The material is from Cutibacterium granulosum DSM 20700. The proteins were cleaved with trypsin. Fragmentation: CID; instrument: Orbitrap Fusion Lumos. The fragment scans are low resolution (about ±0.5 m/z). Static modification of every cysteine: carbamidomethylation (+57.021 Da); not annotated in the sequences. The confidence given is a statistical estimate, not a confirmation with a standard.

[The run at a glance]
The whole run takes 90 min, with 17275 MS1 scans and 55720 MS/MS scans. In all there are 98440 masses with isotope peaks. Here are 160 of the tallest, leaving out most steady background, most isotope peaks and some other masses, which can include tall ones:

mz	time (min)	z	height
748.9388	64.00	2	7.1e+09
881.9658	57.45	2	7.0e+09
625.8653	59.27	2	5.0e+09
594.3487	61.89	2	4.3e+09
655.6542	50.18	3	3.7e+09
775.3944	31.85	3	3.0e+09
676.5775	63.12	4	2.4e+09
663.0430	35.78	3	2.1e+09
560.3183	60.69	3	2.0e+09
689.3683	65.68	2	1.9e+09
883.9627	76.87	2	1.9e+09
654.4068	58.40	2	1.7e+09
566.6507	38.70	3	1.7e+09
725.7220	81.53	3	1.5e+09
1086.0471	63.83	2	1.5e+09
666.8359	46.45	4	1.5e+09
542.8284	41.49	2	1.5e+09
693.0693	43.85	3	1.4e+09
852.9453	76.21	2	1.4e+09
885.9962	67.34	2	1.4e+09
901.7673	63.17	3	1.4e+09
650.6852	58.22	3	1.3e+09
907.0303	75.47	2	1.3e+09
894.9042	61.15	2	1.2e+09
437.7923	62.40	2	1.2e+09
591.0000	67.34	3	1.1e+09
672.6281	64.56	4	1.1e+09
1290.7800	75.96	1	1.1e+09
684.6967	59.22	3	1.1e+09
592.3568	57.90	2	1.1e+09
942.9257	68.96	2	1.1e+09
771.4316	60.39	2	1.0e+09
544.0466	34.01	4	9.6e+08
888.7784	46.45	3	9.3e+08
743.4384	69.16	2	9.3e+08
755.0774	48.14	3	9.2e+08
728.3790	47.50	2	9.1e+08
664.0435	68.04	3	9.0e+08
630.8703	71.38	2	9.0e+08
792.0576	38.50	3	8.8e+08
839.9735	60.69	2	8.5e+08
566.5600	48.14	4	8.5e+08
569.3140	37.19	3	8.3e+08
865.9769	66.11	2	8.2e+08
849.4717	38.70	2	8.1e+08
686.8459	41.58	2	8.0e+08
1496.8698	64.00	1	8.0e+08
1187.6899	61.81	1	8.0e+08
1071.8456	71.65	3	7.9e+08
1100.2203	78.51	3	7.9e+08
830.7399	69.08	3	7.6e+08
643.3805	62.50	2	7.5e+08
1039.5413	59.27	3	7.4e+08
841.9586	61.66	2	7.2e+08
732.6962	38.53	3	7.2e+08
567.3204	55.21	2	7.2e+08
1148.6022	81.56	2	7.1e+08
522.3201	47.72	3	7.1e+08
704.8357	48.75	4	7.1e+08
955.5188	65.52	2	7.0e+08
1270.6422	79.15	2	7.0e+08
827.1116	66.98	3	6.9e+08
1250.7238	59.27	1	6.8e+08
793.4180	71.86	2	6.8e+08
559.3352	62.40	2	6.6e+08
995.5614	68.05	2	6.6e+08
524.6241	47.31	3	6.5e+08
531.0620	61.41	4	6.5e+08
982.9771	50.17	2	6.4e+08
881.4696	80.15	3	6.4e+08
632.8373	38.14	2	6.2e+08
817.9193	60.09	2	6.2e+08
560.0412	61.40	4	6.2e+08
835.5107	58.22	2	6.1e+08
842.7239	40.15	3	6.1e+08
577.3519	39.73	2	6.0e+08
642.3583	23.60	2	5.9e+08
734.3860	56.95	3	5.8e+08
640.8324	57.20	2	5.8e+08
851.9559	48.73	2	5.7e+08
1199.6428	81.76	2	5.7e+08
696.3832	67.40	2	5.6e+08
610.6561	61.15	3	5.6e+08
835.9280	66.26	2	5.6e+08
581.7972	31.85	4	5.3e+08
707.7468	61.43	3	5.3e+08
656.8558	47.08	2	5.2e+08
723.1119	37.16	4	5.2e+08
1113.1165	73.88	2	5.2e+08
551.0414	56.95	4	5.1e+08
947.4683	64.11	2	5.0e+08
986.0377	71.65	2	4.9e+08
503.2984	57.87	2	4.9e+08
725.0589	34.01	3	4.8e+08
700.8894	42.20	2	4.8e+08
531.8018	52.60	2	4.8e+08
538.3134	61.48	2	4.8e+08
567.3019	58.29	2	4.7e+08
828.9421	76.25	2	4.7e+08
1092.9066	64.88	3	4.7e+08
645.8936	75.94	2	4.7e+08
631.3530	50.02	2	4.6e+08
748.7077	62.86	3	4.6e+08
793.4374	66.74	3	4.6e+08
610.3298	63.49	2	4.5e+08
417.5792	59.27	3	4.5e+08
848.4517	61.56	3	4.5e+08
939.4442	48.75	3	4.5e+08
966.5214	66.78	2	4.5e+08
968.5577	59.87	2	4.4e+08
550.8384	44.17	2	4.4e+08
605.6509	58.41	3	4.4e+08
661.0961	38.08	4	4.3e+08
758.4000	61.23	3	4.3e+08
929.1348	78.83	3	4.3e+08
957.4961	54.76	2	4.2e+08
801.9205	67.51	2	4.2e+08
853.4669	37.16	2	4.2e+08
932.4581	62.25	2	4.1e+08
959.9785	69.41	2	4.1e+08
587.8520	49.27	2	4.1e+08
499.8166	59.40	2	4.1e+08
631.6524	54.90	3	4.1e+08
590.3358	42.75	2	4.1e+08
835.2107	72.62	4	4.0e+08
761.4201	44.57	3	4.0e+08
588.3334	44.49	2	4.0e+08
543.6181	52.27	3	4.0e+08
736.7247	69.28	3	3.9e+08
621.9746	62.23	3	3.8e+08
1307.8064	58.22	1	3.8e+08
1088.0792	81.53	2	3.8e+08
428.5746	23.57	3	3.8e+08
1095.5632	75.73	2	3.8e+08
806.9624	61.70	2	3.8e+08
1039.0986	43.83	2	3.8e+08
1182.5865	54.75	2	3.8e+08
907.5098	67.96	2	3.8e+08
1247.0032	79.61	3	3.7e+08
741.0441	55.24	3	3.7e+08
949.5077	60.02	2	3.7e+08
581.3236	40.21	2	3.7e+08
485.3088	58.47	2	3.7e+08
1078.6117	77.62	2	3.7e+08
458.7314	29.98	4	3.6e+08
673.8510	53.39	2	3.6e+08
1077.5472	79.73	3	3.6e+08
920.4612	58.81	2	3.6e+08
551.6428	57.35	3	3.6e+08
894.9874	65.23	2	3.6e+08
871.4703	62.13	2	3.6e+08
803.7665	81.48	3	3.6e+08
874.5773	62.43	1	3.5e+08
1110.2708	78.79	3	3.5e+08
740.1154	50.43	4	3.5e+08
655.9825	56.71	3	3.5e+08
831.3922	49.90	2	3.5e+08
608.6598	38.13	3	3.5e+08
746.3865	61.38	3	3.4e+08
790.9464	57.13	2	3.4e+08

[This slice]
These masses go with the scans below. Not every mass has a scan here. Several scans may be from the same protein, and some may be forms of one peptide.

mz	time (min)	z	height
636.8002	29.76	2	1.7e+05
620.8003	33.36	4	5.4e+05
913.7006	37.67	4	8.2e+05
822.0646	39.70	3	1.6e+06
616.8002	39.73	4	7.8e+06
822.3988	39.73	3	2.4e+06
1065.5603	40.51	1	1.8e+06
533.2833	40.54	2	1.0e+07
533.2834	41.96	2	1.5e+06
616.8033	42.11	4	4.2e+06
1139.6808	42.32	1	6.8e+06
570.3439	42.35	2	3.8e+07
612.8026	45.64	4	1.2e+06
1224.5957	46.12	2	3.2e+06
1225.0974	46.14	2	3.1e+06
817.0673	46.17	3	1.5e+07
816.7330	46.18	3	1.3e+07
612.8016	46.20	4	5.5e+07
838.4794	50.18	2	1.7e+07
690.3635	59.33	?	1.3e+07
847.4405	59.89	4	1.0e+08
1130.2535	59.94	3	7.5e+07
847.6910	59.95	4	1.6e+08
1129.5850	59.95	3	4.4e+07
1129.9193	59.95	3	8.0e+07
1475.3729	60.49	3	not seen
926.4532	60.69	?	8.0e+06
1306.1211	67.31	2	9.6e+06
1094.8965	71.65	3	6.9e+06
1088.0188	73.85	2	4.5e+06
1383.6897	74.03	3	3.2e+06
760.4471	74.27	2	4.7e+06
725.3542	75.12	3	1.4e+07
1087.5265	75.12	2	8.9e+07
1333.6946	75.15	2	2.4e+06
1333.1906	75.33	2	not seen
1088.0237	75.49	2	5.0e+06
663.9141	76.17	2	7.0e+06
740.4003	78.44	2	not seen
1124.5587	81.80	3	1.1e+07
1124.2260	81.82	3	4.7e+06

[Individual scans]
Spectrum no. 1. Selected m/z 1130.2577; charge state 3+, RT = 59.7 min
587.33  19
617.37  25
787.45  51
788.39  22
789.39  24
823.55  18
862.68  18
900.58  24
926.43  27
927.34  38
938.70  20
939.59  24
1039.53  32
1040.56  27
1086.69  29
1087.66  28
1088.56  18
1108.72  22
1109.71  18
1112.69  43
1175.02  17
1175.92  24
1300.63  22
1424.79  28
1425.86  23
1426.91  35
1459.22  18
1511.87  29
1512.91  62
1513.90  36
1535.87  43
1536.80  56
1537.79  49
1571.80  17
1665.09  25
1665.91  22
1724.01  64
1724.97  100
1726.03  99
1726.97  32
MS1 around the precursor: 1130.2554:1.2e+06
Best hit: LGDSVTTDHISPAGAIKPDSPAGLWLAEQGVQR selected as M+2 [90%]
Source protein: Aconitate hydratase (acnA, U1GJL3)
Identified fragments: [(587.33, "y5"), (787.45, "y7"), (788.39, "y7 isotope"), (789.39, "b8"), (823.55, "b17-H2O^2+"), (862.68, "y16^2+"), (900.58, "y8"), (926.43, "b9 or y17^2+"), (938.70, "b19^2+"), (1039.53, "b10"), (1086.69, "y9"), (1175.02, "y23^2+"), (1300.63, "b26^2+"), (1424.79, "y13"), (1425.86, "y13 isotope"), (1511.87, "y14"), (1535.87, "b16"), (1724.01, "y16")]

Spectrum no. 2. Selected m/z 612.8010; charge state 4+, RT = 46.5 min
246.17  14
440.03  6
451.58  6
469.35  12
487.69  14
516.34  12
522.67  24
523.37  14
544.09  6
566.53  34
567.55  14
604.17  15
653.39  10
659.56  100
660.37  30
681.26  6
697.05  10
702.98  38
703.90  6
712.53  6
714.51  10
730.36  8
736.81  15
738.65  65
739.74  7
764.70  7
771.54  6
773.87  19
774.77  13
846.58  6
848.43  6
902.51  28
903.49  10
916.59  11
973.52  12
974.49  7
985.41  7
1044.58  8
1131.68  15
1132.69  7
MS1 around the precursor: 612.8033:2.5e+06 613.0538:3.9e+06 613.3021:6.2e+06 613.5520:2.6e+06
Best hit: KLPIFDGMAASPEPMHDIHDAR [90%]
Source protein: Aconitate hydratase (acnA, U1GJL3)
Identified fragments: [(246.17, "y2"), (440.03, "y11^3+"), (516.34, "y14^3+"), (522.67, "b10^2+"), (566.53, "b11^2+"), (659.56, "y11^2+"), (697.05, "b19^3+"), (702.98, "y12^2+"), (714.51, "b6"), (738.65, "y13^2+"), (771.54, "b7"), (773.87, "y14^2+"), (902.51, "b8"), (903.49, "b8 isotope"), (916.59, "y17-H2O^2+"), (973.52, "b9"), (974.49, "b9 isotope"), (1044.58, "b10"), (1131.68, "b11"), (1132.69, "b11 isotope")]

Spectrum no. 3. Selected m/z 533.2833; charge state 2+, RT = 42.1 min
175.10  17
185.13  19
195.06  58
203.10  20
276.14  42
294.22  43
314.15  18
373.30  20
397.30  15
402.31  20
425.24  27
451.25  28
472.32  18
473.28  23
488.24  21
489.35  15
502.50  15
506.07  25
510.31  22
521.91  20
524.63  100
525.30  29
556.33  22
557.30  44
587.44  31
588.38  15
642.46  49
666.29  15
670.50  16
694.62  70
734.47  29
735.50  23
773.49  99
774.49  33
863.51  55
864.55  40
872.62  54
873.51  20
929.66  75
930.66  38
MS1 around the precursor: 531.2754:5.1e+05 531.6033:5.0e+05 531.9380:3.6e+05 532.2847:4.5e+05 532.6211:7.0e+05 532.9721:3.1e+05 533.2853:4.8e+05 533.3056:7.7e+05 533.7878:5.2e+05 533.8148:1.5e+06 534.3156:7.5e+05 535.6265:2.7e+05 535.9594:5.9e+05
Best hit: TTEFDVVVR [99%]
Source protein: Aconitate hydratase (acnA, U1GJL3)
Identified fragments: [(175.10, "y1 or a2"), (185.13, "b2-H2O"), (203.10, "b2"), (294.22, "y5^2+"), (314.15, "b3-H2O"), (373.30, "y3"), (451.25, "a4"), (472.32, "y4"), (524.63, "precursor-H2O^2+"), (587.44, "y5"), (588.38, "y5 isotope"), (734.47, "y6"), (863.51, "y7"), (864.55, "y7 isotope")]

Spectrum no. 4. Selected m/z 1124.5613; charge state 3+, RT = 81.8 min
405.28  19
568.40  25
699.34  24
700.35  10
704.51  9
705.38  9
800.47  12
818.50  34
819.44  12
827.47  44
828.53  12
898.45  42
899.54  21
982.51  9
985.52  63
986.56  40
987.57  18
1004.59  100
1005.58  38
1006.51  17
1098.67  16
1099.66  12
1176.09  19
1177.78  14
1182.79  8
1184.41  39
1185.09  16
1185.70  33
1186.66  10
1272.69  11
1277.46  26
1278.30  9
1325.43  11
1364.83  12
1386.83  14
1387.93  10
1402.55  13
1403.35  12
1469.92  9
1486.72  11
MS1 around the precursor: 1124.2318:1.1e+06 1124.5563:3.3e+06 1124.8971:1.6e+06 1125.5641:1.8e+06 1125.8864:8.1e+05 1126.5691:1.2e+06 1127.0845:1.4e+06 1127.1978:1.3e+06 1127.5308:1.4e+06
Best hit: EVFLTDLWPSAAEIAEIVNSSISAQMYTER selected as M+1 [85%]
Source protein: Aconitate hydratase (acnA, U1GJL3)
Identified fragments: [(405.28, "y3"), (568.40, "y4"), (699.34, "y5"), (700.35, "y5 isotope"), (800.47, "b7-H2O"), (818.50, "b7"), (819.44, "b7 isotope"), (827.47, "y6"), (828.53, "y6 isotope"), (898.45, "y7"), (899.54, "y7 isotope"), (985.52, "y8"), (986.56, "y8 isotope"), (1004.59, "b8"), (1005.58, "b8 isotope"), (1098.67, "y9"), (1099.66, "y9 isotope"), (1184.41, "y22^2+"), (1185.70, "y10"), (1186.66, "y10 isotope"), (1272.69, "y11"), (1277.46, "y23^2+"), (1386.83, "y12"), (1387.93, "y12 isotope"), (1402.55, "b26^2+")]

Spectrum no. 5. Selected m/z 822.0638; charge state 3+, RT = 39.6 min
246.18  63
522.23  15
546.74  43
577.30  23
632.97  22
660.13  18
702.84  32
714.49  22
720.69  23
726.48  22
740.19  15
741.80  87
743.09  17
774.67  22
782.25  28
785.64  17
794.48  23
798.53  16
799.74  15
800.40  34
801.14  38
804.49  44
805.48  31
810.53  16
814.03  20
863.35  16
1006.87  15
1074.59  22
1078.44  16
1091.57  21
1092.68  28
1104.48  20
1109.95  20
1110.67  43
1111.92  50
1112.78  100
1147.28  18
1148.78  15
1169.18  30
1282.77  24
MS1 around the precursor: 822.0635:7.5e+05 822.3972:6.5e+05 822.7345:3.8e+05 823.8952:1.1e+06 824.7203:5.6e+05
Compared with scan 2, this peptide measures about 15.99 Da heavier. Shared peaks include scan 2's b6, y2 and y12^2+.
Best hit: KLPIFDGM(+15.99)AASPEPMHDIHDAR [90%]
Source protein: Aconitate hydratase (acnA, U1GJL3)
Identified fragments: [(246.18, "y2"), (546.74, "y9^2+"), (702.84, "y12^2+"), (714.49, "b6"), (726.48, "y6"), (741.80, "y20^3+"), (801.14, "b15^2+"), (863.35, "y7"), (1006.87, "y18^2+"), (1074.59, "y9-NH3"), (1091.57, "y9"), (1109.95, "b20^2+"), (1111.92, "y20^2+")]

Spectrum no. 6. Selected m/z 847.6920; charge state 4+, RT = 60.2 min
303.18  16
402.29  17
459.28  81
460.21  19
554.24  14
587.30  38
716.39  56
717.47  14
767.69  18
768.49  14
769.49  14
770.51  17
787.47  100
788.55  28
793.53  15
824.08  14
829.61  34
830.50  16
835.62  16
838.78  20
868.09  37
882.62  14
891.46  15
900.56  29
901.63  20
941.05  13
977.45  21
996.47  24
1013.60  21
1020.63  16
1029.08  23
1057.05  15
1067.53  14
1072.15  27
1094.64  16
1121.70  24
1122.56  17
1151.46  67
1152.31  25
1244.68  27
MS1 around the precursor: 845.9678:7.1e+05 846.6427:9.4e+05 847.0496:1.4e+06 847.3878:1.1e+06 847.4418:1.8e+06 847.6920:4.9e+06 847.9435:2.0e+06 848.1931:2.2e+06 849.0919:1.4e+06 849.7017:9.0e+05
Best hit: LGDSVTTDHISPAGAIKPDSPAGLWLAEQGVQR selected as M+1 [90%]
Source protein: Aconitate hydratase (acnA, U1GJL3)
Identified fragments: [(303.18, "y2"), (402.29, "y3"), (459.28, "y4"), (460.21, "y4 isotope"), (587.30, "y5"), (716.39, "y6"), (717.47, "y6 isotope"), (769.49, "y7-H2O"), (787.47, "y7"), (788.55, "y7 isotope"), (891.46, "b27^3+"), (900.56, "y8"), (901.63, "y8 isotope"), (1057.05, "b22-H2O^2+"), (1094.64, "b23^2+"), (1151.46, "b24^2+")]

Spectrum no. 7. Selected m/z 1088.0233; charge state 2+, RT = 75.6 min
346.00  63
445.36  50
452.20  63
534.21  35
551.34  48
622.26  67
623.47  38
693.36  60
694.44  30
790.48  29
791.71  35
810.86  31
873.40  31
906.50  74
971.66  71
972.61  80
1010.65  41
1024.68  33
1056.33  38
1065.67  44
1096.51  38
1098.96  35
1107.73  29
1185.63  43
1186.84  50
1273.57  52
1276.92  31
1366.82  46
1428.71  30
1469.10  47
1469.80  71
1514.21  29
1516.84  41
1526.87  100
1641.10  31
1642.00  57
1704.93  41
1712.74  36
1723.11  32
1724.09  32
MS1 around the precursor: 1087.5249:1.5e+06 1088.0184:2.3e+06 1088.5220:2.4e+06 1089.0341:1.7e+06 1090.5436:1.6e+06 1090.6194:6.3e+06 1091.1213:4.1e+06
Best hit: DFTVADGPVSTIYDAAVN(+0.98)YR [80%]; else DFTVADGPVSTIYDAAVNYR selected as M+1 [5%]
The 1 Da shift has two readings: isotope or deamidation.
Source protein: Aconitate hydratase (acnA, U1GJL3)
Identified fragments, assuming the first: [(445.36, "b4-H2O"), (534.21, "b5"), (906.50, "y17^2+"), (972.61, "y8"), (1186.84, "y10"), (1273.57, "y11"), (1366.82, "b13"), (1469.80, "y13"), (1526.87, "y14"), (1642.00, "y15"), (1704.93, "b17-H2O"), (1712.74, "y16"), (1723.11, "b17"), (1724.09, "b17 isotope")]

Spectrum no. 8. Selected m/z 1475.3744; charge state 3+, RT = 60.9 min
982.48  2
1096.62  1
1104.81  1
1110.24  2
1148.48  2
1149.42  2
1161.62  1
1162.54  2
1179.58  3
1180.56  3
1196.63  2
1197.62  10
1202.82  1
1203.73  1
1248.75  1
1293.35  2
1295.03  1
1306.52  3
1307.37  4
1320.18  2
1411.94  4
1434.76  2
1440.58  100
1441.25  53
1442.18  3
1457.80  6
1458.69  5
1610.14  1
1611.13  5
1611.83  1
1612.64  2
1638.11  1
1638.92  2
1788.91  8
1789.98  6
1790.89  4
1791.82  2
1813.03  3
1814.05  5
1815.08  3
Best hit: RAAEGMPIIAECAGLLYLCRHLDGHDMASVLPLDGAMN(+0.98)QR selected as M+1 [35%]; else EVAERYPQLANGIEVTEDVFESSANIAFEEAENRMHSIK selected as M+1 [10%]; else RAAEGMPIIAECAGLLYLCRHLDGHDMASVLPLDGAMNQ(+0.98)R selected as M+1 [10%]; else RAAEGMPIIAECAGLLYLCRHLDGHDMASVLPLDGAMNQR selected as M+2 [10%]
Source protein: Hydrogenobyrinate a,c-diamide synthase (cobB, U1F7F1), if the peptide is right
Identified fragments, assuming the first: [(1197.62, "y11-NH3"), (1306.52, "b23^2+"), (1788.91, "a17"), (1813.03, "y17")]

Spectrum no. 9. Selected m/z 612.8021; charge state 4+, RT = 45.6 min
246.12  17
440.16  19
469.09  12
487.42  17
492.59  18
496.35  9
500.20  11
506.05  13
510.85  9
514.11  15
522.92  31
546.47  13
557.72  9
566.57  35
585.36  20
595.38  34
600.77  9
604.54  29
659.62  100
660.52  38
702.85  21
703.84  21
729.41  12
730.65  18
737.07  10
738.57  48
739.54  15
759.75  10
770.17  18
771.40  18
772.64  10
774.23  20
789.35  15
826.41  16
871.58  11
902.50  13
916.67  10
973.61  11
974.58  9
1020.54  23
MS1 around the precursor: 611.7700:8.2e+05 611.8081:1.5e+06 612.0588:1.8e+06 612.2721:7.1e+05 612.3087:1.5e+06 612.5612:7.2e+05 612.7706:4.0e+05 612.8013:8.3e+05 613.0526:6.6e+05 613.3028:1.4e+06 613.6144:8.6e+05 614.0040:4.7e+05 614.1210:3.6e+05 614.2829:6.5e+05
Same precursor as scan 2. Recurring here: scan 2's b9, b10^2+, b11^2+, y2, y11^2+, y11^3+, y12^2+ and y13^2+.
Best hit: KLPIFDGMAASPEPMHDIHDAR [90%]
Source protein: Aconitate hydratase (acnA, U1GJL3)
Identified fragments: [(246.12, "y2"), (440.16, "y11^3+"), (469.09, "y12^3+"), (487.42, "b9^2+"), (522.92, "b10^2+"), (546.47, "y9^2+"), (566.57, "b11^2+"), (659.62, "y11^2+"), (702.85, "y12^2+"), (738.57, "y13^2+"), (774.23, "y14^2+ or y21^3+"), (902.50, "b8"), (973.61, "b9")]

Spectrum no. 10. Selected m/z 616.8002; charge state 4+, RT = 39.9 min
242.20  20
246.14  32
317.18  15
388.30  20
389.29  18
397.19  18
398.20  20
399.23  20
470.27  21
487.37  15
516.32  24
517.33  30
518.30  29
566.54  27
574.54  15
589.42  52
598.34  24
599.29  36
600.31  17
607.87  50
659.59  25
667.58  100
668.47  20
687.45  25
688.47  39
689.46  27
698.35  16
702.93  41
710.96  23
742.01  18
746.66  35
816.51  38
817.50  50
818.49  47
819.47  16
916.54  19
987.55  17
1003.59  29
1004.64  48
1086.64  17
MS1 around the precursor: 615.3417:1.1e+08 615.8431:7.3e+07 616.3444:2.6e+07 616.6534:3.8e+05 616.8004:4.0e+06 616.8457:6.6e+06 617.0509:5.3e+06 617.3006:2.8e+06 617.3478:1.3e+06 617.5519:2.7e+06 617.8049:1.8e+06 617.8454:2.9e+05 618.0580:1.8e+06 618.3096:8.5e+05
Compared with scan 9, the neutral mass is about 15.99 Da heavier. The peaks in common include that scan's b9^2+, b11^2+ and y2. Moved by the same mass, divided by the ion's charge: that scan's y11^2+ to 667.58, y12^2+ to 710.96, y13^2+ to 746.66.
Best hit: KLPIFDGMAASPEPM(+15.99)HDIHDAR [80%]; else KLPIFDGM(+15.99)AASPEPMHDIHDAR [10%]
The peaks do not settle the modification site.
Source protein: Aconitate hydratase (acnA, U1GJL3)
Identified fragments, assuming the first: [(242.20, "b2"), (246.14, "y2"), (487.37, "b9^2+"), (566.54, "b11^2+"), (599.29, "b5"), (600.31, "b5 isotope"), (667.58, "y11^2+"), (710.96, "y12^2+"), (742.01, "y20^3+"), (746.66, "y13^2+")]

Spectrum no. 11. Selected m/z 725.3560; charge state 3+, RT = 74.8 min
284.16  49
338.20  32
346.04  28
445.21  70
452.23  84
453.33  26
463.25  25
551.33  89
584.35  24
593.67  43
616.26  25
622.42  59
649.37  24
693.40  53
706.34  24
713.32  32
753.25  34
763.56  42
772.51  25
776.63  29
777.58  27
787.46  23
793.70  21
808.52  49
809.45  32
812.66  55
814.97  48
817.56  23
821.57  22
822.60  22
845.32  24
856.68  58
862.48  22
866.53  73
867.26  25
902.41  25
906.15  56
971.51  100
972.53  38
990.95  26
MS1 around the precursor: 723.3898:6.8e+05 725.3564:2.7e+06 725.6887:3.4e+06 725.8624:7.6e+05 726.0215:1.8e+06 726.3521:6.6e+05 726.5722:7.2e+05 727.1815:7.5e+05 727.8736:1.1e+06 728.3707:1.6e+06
Best hit: DFTVADGPVSTIYDAAVNYR [99%]
Source protein: Aconitate hydratase (acnA, U1GJL3)
Identified fragments: [(338.20, "y2"), (445.21, "b4-H2O"), (452.23, "y3"), (453.33, "y3 isotope"), (463.25, "b4"), (551.33, "y4"), (584.35, "y10-H2O^2+"), (622.42, "y5"), (649.37, "b6"), (693.40, "y6"), (706.34, "b7"), (763.56, "y14^2+"), (808.52, "y7"), (809.45, "y7 isotope"), (812.66, "b16^2+"), (856.68, "y16^2+"), (902.41, "b9"), (906.15, "y17^2+"), (971.51, "y8"), (972.53, "y8 isotope")]

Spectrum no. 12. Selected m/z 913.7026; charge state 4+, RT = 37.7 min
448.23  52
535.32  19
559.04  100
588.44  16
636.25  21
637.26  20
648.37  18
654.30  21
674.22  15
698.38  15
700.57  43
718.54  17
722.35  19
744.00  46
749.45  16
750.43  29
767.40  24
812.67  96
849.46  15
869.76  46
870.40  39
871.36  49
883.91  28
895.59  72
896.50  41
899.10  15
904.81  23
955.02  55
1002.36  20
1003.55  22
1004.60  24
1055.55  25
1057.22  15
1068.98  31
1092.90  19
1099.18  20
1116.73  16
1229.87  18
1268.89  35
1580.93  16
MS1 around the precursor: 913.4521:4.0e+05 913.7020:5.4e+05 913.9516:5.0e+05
Best hit: AVWQYAQRPQGAGESIAVDHSPADTGAARPDATTR selected as M+1 [85%]
Source protein: Hydrogenobyrinate a,c-diamide synthase (cobB, U1F7F1)
Identified fragments: [(448.23, "y4"), (559.04, "y11^2+"), (648.37, "b5"), (700.57, "y14^2+"), (744.00, "y15^2+"), (812.67, "y16^2+"), (869.76, "y17^2+"), (955.02, "y19^2+"), (1003.55, "b8"), (1068.98, "b31^3+"), (1099.18, "y32^3+"), (1116.73, "y11")]

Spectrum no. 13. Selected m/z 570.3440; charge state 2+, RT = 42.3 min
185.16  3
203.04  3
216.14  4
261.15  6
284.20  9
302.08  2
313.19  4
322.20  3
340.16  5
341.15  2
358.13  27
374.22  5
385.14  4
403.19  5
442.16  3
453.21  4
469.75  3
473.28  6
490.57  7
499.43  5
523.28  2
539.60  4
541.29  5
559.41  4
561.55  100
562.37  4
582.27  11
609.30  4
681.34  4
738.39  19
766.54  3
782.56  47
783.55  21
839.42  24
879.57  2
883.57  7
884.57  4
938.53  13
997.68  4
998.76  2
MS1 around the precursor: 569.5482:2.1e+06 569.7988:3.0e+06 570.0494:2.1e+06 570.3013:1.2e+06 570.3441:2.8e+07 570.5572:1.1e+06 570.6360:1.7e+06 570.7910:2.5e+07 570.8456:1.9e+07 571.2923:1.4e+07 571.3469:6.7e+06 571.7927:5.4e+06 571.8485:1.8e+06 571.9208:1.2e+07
Best hit: AANTPLVVLGGK [99%]
Source protein: Aconitate hydratase (acnA, U1GJL3)
Identified fragments: [(261.15, "y3"), (340.16, "b4-H2O"), (358.13, "b4"), (374.22, "y4"), (473.28, "y5"), (499.43, "y10^2+"), (561.55, "precursor-H2O^2+"), (738.39, "a8"), (766.54, "b8"), (782.56, "y8"), (783.55, "y8 isotope"), (879.57, "b9"), (883.57, "y9"), (884.57, "y9 isotope"), (997.68, "y10"), (998.76, "y10 isotope")]

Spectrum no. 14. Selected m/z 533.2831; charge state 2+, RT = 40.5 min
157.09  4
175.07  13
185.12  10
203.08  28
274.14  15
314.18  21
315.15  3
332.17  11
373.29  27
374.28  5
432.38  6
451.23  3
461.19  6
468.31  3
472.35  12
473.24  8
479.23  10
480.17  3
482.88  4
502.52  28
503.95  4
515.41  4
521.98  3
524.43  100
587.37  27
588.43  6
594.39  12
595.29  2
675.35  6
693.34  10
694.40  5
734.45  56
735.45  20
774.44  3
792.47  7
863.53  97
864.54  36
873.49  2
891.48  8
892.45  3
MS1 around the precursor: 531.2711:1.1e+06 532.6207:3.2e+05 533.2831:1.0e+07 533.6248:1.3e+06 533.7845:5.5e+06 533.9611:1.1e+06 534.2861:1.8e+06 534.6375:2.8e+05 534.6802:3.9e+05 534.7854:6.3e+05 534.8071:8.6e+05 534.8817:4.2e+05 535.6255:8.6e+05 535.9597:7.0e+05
Same precursor as scan 3, but 2 min earlier. Shared peaks include that scan's b2, y3, y4, y5, y6 and y7.
Best hit: TTEFDVVVR [99%]
Source protein: Aconitate hydratase (acnA, U1GJL3)
Identified fragments: [(157.09, "y1-H2O"), (175.07, "y1 or a2"), (185.12, "b2-H2O"), (203.08, "b2"), (274.14, "y2"), (314.18, "b3-H2O"), (332.17, "b3"), (373.29, "y3"), (374.28, "y3 isotope"), (432.38, "y7^2+"), (451.23, "a4"), (461.19, "b4-H2O"), (472.35, "y4"), (479.23, "b4"), (480.17, "b4 isotope"), (482.88, "y8^2+"), (524.43, "precursor-H2O^2+"), (587.37, "y5"), (588.43, "y5 isotope"), (594.39, "b5"), (595.29, "b5 isotope"), (675.35, "b6-H2O"), (693.34, "b6"), (694.40, "b6 isotope"), (734.45, "y6"), (735.45, "y6 isotope"), (774.44, "b7-H2O"), (792.47, "b7"), (863.53, "y7"), (864.54, "y7 isotope"), (873.49, "b8-H2O"), (891.48, "b8"), (892.45, "b8 isotope")]

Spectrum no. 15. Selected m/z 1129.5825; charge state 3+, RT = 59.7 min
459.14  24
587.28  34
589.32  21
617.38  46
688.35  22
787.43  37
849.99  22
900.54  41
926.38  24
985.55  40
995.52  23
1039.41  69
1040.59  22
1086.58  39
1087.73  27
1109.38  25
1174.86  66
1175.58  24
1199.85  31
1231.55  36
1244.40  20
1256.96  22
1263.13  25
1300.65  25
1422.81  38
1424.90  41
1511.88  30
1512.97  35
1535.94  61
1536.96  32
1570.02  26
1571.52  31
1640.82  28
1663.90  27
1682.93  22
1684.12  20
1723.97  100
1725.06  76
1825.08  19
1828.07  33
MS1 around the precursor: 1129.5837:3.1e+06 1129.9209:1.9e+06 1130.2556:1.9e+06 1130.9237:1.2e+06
Best hit: LGDSVTTDHISPAGAIKPDSPAGLWLAEQGVQR [90%]
Source protein: Aconitate hydratase (acnA, U1GJL3)
Identified fragments: [(459.14, "y4"), (587.28, "y5"), (787.43, "y7"), (900.54, "y8"), (926.38, "b9 or y17^2+"), (1039.41, "b10"), (1040.59, "b10 isotope"), (1086.58, "y9"), (1087.73, "y9 isotope"), (1174.86, "y23^2+"), (1199.85, "y10"), (1231.55, "y24^2+"), (1244.40, "b25^2+"), (1256.96, "y11"), (1300.65, "b26^2+"), (1422.81, "b15"), (1424.90, "y13"), (1511.88, "y14"), (1512.97, "y14 isotope"), (1535.94, "b16"), (1536.96, "b16 isotope"), (1663.90, "b17"), (1723.97, "y16"), (1725.06, "y16 isotope")]

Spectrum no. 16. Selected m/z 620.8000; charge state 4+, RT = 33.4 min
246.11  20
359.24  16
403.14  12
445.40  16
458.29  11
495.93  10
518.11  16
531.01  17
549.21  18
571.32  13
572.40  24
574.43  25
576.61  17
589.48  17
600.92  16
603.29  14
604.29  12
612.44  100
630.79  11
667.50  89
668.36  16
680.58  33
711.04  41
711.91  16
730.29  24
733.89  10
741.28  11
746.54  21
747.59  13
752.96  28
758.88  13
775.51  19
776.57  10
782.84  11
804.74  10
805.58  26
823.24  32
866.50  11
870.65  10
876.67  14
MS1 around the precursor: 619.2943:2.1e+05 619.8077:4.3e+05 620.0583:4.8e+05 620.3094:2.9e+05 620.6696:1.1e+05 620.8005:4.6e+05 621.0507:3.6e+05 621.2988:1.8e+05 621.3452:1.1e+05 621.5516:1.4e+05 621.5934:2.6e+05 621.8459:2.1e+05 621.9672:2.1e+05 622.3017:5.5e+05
Best hit: KLPIFDGM(+15.99)AASPEPM(+15.99)HDIHDAR [60%]
Source protein: Aconitate hydratase (acnA, U1GJL3), if the peptide is right
Identified fragments: [(246.11, "y2"), (445.40, "y11^3+"), (531.01, "b10^2+"), (574.43, "b11^2+"), (667.50, "y11^2+"), (711.04, "y12^2+"), (746.54, "y13^2+")]

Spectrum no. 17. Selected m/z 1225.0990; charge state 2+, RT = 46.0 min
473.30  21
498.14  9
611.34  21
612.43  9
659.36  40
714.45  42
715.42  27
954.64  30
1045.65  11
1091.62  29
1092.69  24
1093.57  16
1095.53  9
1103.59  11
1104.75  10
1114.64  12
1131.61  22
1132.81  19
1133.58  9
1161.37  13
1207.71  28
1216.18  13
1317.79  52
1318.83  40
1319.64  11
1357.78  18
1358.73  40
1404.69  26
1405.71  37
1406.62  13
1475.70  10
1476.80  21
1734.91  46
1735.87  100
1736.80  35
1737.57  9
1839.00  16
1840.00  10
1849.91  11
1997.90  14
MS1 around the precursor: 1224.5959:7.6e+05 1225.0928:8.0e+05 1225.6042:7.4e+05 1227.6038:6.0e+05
Best hit: KLPIFDGMAASPEPMHDIHDAR selected as M+1 [90%]
Source protein: Aconitate hydratase (acnA, U1GJL3)
Identified fragments: [(611.34, "y5"), (612.43, "y5 isotope"), (659.36, "y11^2+"), (714.45, "b6"), (1091.62, "y9"), (1092.69, "y9 isotope"), (1114.64, "b11-NH3"), (1131.61, "b11"), (1317.79, "y11"), (1318.83, "y11 isotope"), (1357.78, "b13"), (1404.69, "y12"), (1475.70, "y13"), (1734.91, "y16"), (1849.91, "y17")]

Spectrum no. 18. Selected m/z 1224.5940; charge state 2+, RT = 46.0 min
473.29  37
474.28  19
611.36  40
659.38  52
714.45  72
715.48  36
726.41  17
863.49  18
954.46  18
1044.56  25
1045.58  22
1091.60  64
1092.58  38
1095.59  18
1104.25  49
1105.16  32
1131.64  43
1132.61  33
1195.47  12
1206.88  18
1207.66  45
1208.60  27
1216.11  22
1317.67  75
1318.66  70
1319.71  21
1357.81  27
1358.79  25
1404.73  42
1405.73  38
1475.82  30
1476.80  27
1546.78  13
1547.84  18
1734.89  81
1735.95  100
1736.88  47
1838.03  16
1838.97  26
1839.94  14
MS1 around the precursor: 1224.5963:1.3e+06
The same neutral mass as scan 2, at another charge and at about the same time. Shared peaks include that scan's b6, b10, b11 and y11^2+.
Best hit: KLPIFDGMAASPEPMHDIHDAR [90%]
Source protein: Aconitate hydratase (acnA, U1GJL3)
Identified fragments: [(611.36, "y5"), (659.38, "y11^2+"), (714.45, "b6"), (715.48, "b6 isotope"), (726.41, "y6"), (863.49, "y7"), (1044.56, "b10"), (1091.60, "y9"), (1092.58, "y9 isotope"), (1104.25, "y20^2+"), (1131.64, "b11"), (1132.61, "b11 isotope"), (1317.67, "y11"), (1318.66, "y11 isotope"), (1357.81, "b13"), (1358.79, "b13 isotope"), (1404.73, "y12"), (1405.73, "y12 isotope"), (1475.82, "y13"), (1476.80, "y13 isotope"), (1546.78, "y14"), (1734.89, "y16"), (1735.95, "y16 isotope"), (1838.03, "b17")]

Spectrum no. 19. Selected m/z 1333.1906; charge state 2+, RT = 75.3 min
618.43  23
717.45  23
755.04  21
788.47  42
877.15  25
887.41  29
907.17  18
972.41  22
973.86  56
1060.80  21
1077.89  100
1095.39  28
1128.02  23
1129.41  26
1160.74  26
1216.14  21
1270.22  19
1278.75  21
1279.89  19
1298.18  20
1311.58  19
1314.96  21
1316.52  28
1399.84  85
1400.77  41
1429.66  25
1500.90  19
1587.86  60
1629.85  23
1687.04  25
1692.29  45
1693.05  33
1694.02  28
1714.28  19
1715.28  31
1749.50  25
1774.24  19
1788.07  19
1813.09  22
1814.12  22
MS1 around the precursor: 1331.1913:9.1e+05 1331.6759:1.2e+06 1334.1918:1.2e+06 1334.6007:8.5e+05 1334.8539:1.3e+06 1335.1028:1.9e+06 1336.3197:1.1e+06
Best hit: LAAQQPPWSVSTPAAAAMVAVTGDLGR [90%]
Source protein: Hydrogenobyrinate a,c-diamide synthase (cobB, U1F7F1)
Identified fragments: [(618.43, "y6"), (717.45, "y7"), (788.47, "y8"), (887.41, "y19^2+ or y9"), (1077.89, "y22^2+"), (1160.74, "y12"), (1399.84, "y15"), (1400.77, "y15 isotope"), (1500.90, "y16"), (1587.86, "y17"), (1629.85, "b17-H2O"), (1687.04, "y18")]

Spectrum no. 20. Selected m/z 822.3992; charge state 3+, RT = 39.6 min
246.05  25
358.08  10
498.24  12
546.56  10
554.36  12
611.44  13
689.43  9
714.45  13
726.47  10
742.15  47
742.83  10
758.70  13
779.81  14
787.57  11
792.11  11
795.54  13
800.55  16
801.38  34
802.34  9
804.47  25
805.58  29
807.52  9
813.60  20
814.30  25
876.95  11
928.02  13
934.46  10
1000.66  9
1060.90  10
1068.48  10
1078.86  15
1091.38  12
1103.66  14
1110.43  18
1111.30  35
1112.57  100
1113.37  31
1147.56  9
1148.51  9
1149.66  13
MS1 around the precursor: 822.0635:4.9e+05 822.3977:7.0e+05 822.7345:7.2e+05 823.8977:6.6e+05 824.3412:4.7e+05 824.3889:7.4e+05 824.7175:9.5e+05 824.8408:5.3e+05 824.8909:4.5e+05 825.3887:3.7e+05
Best hit: KLPIFDGM(+15.99)AASPEPMHDIHDAR selected as M+1 [85%]; else KLPIFDGMAASPEPM(+15.99)HDIHDAR selected as M+1 [5%]
The peaks do not settle the modification site.
Source protein: Aconitate hydratase (acnA, U1GJL3)
Identified fragments, assuming the first: [(246.05, "y2"), (358.08, "b6^2+"), (498.24, "y4"), (611.44, "y5"), (714.45, "b6"), (726.47, "y6"), (742.15, "y20^3+"), (801.38, "b15^2+"), (1091.38, "y9"), (1110.43, "b20^2+"), (1147.56, "b11")]

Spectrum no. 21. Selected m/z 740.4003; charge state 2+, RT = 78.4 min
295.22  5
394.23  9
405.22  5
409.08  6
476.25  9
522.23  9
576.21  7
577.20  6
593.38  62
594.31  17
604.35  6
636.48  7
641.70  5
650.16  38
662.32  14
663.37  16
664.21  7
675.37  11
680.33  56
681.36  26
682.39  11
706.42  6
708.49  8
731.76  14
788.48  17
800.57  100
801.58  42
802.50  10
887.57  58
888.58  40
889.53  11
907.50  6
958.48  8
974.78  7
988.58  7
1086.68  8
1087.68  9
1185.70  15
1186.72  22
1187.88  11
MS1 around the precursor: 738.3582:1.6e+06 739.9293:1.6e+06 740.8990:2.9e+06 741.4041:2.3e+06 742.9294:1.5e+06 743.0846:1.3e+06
Best hit: MNYLASPPLVVIY [99%]
Source protein: Aconitate hydratase (acnA, U1GJL3)
Identified fragments: [(295.22, "y2"), (394.23, "y3"), (409.08, "b3"), (522.23, "b4"), (576.21, "b5-NH3"), (593.38, "b5"), (594.31, "b5 isotope"), (662.32, "b6-H2O"), (663.37, "b6-NH3"), (664.21, "b6-NH3 isotope"), (680.33, "b6"), (681.36, "b6 isotope"), (731.76, "precursor-H2O^2+"), (800.57, "y7"), (801.58, "y7 isotope"), (887.57, "y8"), (888.58, "y8 isotope"), (958.48, "y9"), (1086.68, "b10"), (1185.70, "b11")]

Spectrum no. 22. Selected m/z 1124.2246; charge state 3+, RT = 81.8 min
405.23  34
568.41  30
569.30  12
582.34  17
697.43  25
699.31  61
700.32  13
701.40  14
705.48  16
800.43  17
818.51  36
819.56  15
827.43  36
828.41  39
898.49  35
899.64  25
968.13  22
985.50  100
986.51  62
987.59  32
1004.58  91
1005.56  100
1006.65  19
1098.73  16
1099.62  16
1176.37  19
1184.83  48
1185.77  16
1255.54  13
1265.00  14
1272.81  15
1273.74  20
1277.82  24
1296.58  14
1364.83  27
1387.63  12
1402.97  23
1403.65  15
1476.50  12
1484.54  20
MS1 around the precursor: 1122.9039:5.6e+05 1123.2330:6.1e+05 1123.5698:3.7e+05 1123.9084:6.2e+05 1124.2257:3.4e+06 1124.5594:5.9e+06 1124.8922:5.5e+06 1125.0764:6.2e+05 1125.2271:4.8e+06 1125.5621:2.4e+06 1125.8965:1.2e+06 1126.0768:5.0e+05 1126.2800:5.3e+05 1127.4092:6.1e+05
Best hit: EVFLTDLWPSAAEIAEIVNSSISAQMYTER [90%]
Source protein: Aconitate hydratase (acnA, U1GJL3)
Identified fragments: [(405.23, "y3"), (568.41, "y4"), (569.30, "y4 isotope"), (699.31, "y5"), (700.32, "y5 isotope"), (705.48, "b6"), (800.43, "b7-H2O"), (818.51, "b7"), (819.56, "b7 isotope"), (827.43, "y6"), (898.49, "y7"), (899.64, "y7 isotope"), (985.50, "y8"), (986.51, "y8 isotope"), (1004.58, "b8"), (1098.73, "y9"), (1255.54, "y11-NH3"), (1272.81, "b24^2+")]

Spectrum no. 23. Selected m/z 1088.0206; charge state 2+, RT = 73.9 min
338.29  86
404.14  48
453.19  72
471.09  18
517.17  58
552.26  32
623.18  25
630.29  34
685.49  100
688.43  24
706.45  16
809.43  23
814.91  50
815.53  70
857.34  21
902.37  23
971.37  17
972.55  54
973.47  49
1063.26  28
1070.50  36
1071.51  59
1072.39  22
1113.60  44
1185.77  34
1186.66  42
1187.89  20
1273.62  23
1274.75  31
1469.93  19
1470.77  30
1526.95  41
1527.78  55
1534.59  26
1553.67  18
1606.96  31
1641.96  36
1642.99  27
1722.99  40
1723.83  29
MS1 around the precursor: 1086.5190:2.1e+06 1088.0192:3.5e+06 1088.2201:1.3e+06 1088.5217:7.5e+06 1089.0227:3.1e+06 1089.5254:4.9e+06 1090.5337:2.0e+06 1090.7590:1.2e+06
Relative to scan 11, the neutral mass is about 0.98 Da heavier. The peaks in common include that scan's b7, b9 and y2.
Best hit: DFTVADGPVSTIYDAAVN(+0.98)YR [98%]
Source protein: Aconitate hydratase (acnA, U1GJL3)
Identified fragments: [(338.29, "y2"), (453.19, "y3"), (552.26, "y4"), (623.18, "y5"), (688.43, "b7-H2O"), (706.45, "b7"), (809.43, "y7"), (857.34, "y16^2+"), (902.37, "b9"), (971.37, "b10-H2O"), (972.55, "y8"), (1185.77, "b12-H2O"), (1186.66, "y10"), (1273.62, "y11"), (1469.93, "y13"), (1526.95, "y14"), (1641.96, "y15"), (1642.99, "y15 isotope"), (1722.99, "b17"), (1723.83, "b17 isotope")]

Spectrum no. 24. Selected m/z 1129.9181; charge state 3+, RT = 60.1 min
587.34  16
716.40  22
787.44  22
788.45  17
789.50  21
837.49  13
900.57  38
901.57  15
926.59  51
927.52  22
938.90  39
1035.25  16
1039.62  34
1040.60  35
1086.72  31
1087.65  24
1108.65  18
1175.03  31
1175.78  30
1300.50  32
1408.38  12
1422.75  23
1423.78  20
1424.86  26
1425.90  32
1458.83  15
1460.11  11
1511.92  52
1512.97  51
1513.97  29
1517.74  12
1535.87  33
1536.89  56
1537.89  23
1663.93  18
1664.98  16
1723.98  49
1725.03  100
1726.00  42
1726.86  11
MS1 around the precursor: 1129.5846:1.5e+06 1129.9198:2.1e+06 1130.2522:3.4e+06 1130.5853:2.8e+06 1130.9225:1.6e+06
Best hit: LGDSVTTDHISPAGAIKPDSPAGLWLAEQGVQR selected as M+1 [70%]
Source protein: Aconitate hydratase (acnA, U1GJL3), if the peptide is right
Identified fragments: [(587.34, "y5"), (716.40, "y6"), (787.44, "y7"), (789.50, "b8"), (900.57, "y8"), (901.57, "y8 isotope"), (926.59, "y17^2+ or b9"), (938.90, "b19^2+ or y27^3+"), (1039.62, "b10"), (1086.72, "y9"), (1087.65, "y9 isotope"), (1108.65, "b11-H2O"), (1175.03, "y23^2+"), (1422.75, "b15"), (1423.78, "b15 isotope"), (1424.86, "y13"), (1511.92, "y14"), (1512.97, "y14 isotope"), (1535.87, "b16"), (1663.93, "b17"), (1664.98, "b17 isotope"), (1723.98, "y16")]

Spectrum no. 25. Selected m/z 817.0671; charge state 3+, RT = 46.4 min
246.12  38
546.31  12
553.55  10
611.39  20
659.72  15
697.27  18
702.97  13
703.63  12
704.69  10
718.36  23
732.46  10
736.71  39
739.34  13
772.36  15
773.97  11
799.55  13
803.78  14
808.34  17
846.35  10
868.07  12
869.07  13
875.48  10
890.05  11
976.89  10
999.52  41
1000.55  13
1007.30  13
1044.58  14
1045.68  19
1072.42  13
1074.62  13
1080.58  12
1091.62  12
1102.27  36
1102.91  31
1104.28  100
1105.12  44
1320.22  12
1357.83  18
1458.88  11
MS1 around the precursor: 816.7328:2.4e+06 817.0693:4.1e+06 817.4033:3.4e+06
Best hit: KLPIFDGMAASPEPMHDIHDAR selected as M+1 [90%]
Source protein: Aconitate hydratase (acnA, U1GJL3)
Identified fragments: [(246.12, "y2"), (546.31, "y9^2+"), (611.39, "y5"), (659.72, "y11^2+"), (702.97, "y12^2+"), (736.71, "y20^3+"), (773.97, "y14^2+"), (846.35, "y7-NH3"), (868.07, "y16^2+"), (1044.58, "b10 or b19^2+"), (1074.62, "y9-NH3"), (1091.62, "y9"), (1102.27, "b20^2+"), (1104.28, "y20^2+"), (1357.83, "b13")]

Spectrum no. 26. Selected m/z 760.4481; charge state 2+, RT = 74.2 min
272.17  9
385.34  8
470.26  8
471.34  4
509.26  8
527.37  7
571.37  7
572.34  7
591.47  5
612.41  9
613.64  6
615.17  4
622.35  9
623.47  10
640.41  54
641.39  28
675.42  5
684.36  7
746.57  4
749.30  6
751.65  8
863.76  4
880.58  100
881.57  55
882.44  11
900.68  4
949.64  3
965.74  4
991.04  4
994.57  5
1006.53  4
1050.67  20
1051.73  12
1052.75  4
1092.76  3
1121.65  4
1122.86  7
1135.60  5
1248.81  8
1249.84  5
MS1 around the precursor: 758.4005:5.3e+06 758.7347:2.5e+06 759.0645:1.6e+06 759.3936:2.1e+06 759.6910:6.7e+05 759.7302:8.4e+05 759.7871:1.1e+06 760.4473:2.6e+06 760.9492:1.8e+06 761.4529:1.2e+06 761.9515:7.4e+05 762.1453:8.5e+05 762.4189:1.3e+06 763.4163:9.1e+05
Best hit: GLDLAGLPVLGEIPR [99%]
Source protein: Hydrogenobyrinate a,c-diamide synthase (cobB, U1F7F1)
Identified fragments: [(272.17, "y2"), (385.34, "y3"), (470.26, "b5"), (509.26, "b6-H2O"), (527.37, "b6"), (571.37, "y5"), (612.41, "a7"), (622.35, "b7-H2O"), (640.41, "b7"), (641.39, "b7 isotope"), (675.42, "y13^2+"), (684.36, "y6"), (751.65, "precursor-H2O^2+"), (880.58, "y8"), (881.57, "y8 isotope"), (949.64, "b10"), (1006.53, "b11"), (1050.67, "y10"), (1051.73, "y10 isotope"), (1121.65, "y11"), (1135.60, "b12"), (1248.81, "b13"), (1249.84, "b13 isotope")]

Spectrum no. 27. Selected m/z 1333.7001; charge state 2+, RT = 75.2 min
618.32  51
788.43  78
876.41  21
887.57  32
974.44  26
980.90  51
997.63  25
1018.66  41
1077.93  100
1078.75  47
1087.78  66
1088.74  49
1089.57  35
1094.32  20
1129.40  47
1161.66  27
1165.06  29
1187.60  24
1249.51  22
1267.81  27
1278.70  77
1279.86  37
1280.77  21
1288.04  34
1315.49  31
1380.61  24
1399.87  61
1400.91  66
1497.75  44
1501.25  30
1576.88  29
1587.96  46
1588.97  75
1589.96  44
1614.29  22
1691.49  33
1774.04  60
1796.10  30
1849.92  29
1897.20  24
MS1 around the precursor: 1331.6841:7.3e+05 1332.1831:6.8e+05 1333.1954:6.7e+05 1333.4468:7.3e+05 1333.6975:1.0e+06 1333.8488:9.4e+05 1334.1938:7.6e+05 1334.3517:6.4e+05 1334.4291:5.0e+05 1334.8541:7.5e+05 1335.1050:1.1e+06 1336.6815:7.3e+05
Best hit: LAAQQPPWSVSTPAAAAMVAVTGDLGR selected as M+1 [90%]
Source protein: Hydrogenobyrinate a,c-diamide synthase (cobB, U1F7F1)
Identified fragments: [(618.32, "y6"), (788.43, "y8"), (887.57, "y9"), (980.90, "y20^2+"), (1018.66, "y10"), (1077.93, "y22^2+"), (1249.51, "b12-NH3"), (1267.81, "y26-H2O^2+"), (1399.87, "y15"), (1400.91, "y15 isotope"), (1576.88, "b16"), (1587.96, "y17"), (1774.04, "y19")]

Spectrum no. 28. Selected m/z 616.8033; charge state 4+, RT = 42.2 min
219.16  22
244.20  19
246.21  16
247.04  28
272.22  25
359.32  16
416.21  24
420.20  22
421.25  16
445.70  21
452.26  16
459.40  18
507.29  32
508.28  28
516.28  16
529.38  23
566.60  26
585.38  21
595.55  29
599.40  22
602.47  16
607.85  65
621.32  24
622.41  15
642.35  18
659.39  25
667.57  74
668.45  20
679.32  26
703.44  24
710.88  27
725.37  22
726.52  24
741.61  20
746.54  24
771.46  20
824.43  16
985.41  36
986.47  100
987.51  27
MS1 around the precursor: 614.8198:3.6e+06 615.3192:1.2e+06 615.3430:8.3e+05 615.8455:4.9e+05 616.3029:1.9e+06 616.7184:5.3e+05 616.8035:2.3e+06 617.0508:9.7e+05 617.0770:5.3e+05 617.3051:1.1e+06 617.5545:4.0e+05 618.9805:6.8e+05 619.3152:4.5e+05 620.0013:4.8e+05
Compared with scan 9, the neutral mass is about 16.00 Da heavier. Shared peaks include scan 9's b11^2+ and y2. Moved by the same mass, divided by the ion's charge: that scan's y11^2+ to 667.57, y12^2+ to 710.88, y13^2+ to 746.54.
Best hit: KLPIFDGMAASPEPM(+15.99)HDIHDAR [90%]
Source protein: Aconitate hydratase (acnA, U1GJL3)
Identified fragments: [(246.21, "y2"), (452.26, "b4"), (566.60, "b11^2+"), (599.40, "b5"), (667.57, "y11^2+"), (679.32, "b13^2+"), (710.88, "y12^2+"), (726.52, "y6"), (746.54, "y13^2+"), (771.46, "b7")]

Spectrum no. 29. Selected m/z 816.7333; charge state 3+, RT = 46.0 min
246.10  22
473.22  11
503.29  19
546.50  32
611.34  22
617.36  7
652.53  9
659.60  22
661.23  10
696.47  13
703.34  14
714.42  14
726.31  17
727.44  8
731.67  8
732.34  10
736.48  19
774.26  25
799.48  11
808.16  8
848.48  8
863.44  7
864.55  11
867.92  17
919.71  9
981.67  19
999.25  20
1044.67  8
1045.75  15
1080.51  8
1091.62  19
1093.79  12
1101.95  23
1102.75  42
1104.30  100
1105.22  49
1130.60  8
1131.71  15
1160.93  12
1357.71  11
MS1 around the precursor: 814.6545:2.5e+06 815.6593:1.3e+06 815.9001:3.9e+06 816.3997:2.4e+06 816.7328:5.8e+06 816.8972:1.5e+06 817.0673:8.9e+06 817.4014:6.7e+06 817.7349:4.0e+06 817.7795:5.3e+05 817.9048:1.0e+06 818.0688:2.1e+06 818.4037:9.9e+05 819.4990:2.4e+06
Same neutral mass as scan 9, in a different charge state and at about the same time. Recurring here: scan 9's y2, y9^2+ and y11^2+.
Best hit: KLPIFDGMAASPEPMHDIHDAR [99%]
Source protein: Aconitate hydratase (acnA, U1GJL3)
Identified fragments: [(246.10, "y2"), (546.50, "y9^2+"), (611.34, "y5"), (617.36, "y17^3+"), (659.60, "y11^2+"), (696.47, "b6-H2O"), (714.42, "b6"), (726.31, "y6"), (727.44, "y6 isotope"), (736.48, "y20^3+"), (774.26, "y14^2+ or y21^3+"), (863.44, "y7"), (867.92, "y16^2+"), (919.71, "b17^2+"), (999.25, "y18^2+"), (1091.62, "y9"), (1101.95, "b20^2+"), (1104.30, "y20^2+"), (1131.71, "b11"), (1160.93, "y21^2+"), (1357.71, "b13")]

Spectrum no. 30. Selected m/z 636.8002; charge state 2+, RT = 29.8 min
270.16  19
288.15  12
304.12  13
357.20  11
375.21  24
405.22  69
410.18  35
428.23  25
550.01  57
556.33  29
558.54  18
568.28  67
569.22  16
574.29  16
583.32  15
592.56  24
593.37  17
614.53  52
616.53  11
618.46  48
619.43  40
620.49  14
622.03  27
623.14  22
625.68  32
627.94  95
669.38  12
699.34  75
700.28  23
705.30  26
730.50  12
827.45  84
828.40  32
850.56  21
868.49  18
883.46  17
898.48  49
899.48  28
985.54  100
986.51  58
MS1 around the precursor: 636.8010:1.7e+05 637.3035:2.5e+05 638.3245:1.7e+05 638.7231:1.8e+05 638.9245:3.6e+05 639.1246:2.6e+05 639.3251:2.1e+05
Relative to scan 22, the neutral mass is about 2098.07 Da lighter. Shared peaks include scan 22's y3, y4, y5, y6, y7 and y8.
Best hit: SSISAQMYTER [99%]
Source protein: Aconitate hydratase (acnA, U1GJL3)
Identified fragments: [(270.16, "b3-H2O"), (288.15, "b3"), (304.12, "y2"), (357.20, "b4-H2O"), (375.21, "b4"), (405.22, "y3"), (428.23, "b5-H2O"), (550.01, "y9^2+"), (556.33, "b6-H2O"), (568.28, "y4"), (569.22, "y4 isotope"), (574.29, "b6"), (627.94, "precursor-H2O^2+"), (699.34, "y5"), (700.28, "y5 isotope"), (705.30, "b7"), (827.45, "y6"), (828.40, "y6 isotope"), (868.49, "b8"), (898.48, "y7"), (899.48, "y7 isotope"), (985.54, "y8"), (986.51, "y8 isotope")]

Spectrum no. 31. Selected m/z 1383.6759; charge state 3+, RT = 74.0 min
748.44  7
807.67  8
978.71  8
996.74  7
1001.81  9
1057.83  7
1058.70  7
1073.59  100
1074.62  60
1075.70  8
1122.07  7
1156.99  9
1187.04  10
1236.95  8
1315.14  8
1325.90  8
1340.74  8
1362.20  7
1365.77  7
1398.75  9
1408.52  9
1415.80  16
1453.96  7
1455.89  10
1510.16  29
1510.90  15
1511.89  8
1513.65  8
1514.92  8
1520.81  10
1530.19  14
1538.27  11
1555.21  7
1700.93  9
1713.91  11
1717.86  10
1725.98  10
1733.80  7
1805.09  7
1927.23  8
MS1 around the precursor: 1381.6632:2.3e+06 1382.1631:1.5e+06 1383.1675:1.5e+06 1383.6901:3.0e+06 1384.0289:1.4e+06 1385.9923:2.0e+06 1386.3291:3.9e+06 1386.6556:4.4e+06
Best hit: AGLAQHLSTVGFDLVGYGCTTCIGN(+0.98)TGPLIPEVSTAINDK selected as M+1 [30%]; else AGLAQ(+0.98)HLSTVGFDLVGYGCTTCIGNTGPLIPEVSTAINDK selected as M+1 [25%]
Source protein: Aconitate hydratase (acnA, U1GJL3), if the peptide is right
Identified fragments, assuming the first: [(748.44, "y7"), (978.71, "b10"), (1073.59, "y10"), (1074.62, "y10 isotope"), (1187.04, "y11"), (1236.95, "y35^3+"), (1453.96, "y14"), (1510.16, "b15"), (1555.21, "y15"), (1700.93, "b33^2+")]

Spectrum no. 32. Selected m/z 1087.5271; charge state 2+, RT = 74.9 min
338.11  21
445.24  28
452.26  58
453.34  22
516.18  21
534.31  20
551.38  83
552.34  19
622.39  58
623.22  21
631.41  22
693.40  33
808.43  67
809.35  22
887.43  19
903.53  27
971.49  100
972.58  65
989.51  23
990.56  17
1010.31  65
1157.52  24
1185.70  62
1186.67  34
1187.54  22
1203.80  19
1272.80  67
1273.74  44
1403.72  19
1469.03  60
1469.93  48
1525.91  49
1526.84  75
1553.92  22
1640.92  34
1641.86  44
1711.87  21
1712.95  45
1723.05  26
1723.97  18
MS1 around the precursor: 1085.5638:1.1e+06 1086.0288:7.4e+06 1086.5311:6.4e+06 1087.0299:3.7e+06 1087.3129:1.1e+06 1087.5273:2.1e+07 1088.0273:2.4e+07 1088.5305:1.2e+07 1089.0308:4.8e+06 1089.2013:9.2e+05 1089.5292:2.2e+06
The same neutral mass as scan 11, at another charge and at about the same time. Recurring here: scan 11's y2, y3, y4, y5, y6, y7 and y8.
Best hit: DFTVADGPVSTIYDAAVNYR [99%]
Source protein: Aconitate hydratase (acnA, U1GJL3)
Identified fragments: [(338.11, "y2"), (445.24, "b4-H2O"), (452.26, "y3"), (453.34, "y3 isotope"), (516.18, "b5-H2O"), (534.31, "b5"), (551.38, "y4"), (552.34, "y4 isotope"), (622.39, "y5"), (623.22, "y5 isotope"), (631.41, "b6-H2O"), (693.40, "y6"), (808.43, "y7"), (809.35, "y7 isotope"), (971.49, "y8"), (972.58, "y8 isotope"), (989.51, "b10"), (990.56, "b10 isotope"), (1185.70, "y10"), (1186.67, "y10 isotope"), (1203.80, "b12"), (1272.80, "y11"), (1273.74, "y11 isotope"), (1525.91, "y14"), (1640.92, "y15"), (1711.87, "y16"), (1723.05, "b17"), (1723.97, "b17 isotope")]

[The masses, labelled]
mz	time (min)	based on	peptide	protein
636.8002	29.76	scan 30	SSISAQMYTER	acnA
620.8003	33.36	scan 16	KLPIFDGM(+15.99)AASPEPM(+15.99)HDIHDAR (uncertain)	acnA, if the peptide is right
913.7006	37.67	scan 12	AVWQYAQRPQGAGESIAVDHSPADTGAARPDATTR selected as M+1	cobB
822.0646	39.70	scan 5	KLPIFDGM(+15.99)AASPEPMHDIHDAR	acnA
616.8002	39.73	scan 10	KLPIFDGMAASPEPM(+15.99)HDIHDAR (site uncertain)	acnA
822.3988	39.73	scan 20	KLPIFDGM(+15.99)AASPEPMHDIHDAR selected as M+1 (site uncertain)	acnA
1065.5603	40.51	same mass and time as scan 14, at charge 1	TTEFDVVVR	acnA
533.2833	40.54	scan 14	TTEFDVVVR	acnA
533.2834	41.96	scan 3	TTEFDVVVR	acnA
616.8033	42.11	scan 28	KLPIFDGMAASPEPM(+15.99)HDIHDAR	acnA
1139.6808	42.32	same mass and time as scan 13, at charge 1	AANTPLVVLGGK	acnA
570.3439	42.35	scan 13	AANTPLVVLGGK	acnA
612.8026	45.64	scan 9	KLPIFDGMAASPEPMHDIHDAR	acnA
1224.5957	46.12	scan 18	KLPIFDGMAASPEPMHDIHDAR	acnA
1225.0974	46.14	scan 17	KLPIFDGMAASPEPMHDIHDAR selected as M+1	acnA
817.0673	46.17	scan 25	KLPIFDGMAASPEPMHDIHDAR selected as M+1	acnA
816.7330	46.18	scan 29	KLPIFDGMAASPEPMHDIHDAR	acnA
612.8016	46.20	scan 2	KLPIFDGMAASPEPMHDIHDAR	acnA
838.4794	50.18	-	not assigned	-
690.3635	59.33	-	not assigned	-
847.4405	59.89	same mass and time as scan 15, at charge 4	LGDSVTTDHISPAGAIKPDSPAGLWLAEQGVQR	acnA
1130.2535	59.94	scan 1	LGDSVTTDHISPAGAIKPDSPAGLWLAEQGVQR selected as M+2	acnA
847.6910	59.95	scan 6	LGDSVTTDHISPAGAIKPDSPAGLWLAEQGVQR selected as M+1	acnA
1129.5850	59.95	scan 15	LGDSVTTDHISPAGAIKPDSPAGLWLAEQGVQR	acnA
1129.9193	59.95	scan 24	LGDSVTTDHISPAGAIKPDSPAGLWLAEQGVQR selected as M+1 (uncertain)	acnA, if the peptide is right
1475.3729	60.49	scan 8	RAAEGMPIIAECAGLLYLCRHLDGHDMASVLPLDGAMN(+0.98)QR selected as M+1 (only a guess)	cobB, if the peptide is right
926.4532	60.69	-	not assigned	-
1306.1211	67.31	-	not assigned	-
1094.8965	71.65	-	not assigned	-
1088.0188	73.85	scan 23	DFTVADGPVSTIYDAAVN(+0.98)YR	acnA
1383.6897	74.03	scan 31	AGLAQHLSTVGFDLVGYGCTTCIGN(+0.98)TGPLIPEVSTAINDK selected as M+1 (only a guess)	acnA, if the peptide is right
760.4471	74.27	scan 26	GLDLAGLPVLGEIPR	cobB
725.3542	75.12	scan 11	DFTVADGPVSTIYDAAVNYR	acnA
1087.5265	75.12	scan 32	DFTVADGPVSTIYDAAVNYR	acnA
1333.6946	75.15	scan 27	LAAQQPPWSVSTPAAAAMVAVTGDLGR selected as M+1	cobB
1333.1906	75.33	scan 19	LAAQQPPWSVSTPAAAAMVAVTGDLGR	cobB
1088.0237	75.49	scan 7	DFTVADGPVSTIYDAAVN(+0.98)YR (uncertain)	acnA
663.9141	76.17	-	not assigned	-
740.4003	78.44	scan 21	MNYLASPPLVVIY	acnA
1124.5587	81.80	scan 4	EVFLTDLWPSAAEIAEIVNSSISAQMYTER selected as M+1	acnA
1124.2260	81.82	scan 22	EVFLTDLWPSAAEIAEIVNSSISAQMYTER	acnA

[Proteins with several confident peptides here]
- Scans 1, 2, 3, 4, 5, 6, 7, 9, 10, 11, 13, 14, 15, 17, 18, 20, 21, 22, 23, 25, 28, 29, 30 and 32: 8 peptides of Aconitate hydratase (acnA, U1GJL3). These scans cover residues 539-551, 574-603, 636-657, 662-694, 735-766 and 855-863 of its 888 residues. Scans 16, 24 and 31 may belong here too.
- Scans 12, 19, 26 and 27: 3 peptides of Hydrogenobyrinate a,c-diamide synthase (cobB, U1F7F1). These scans cover residues 163-177, 523-557 and 843-869 of its 980 residues. Scan 8 may belong here too.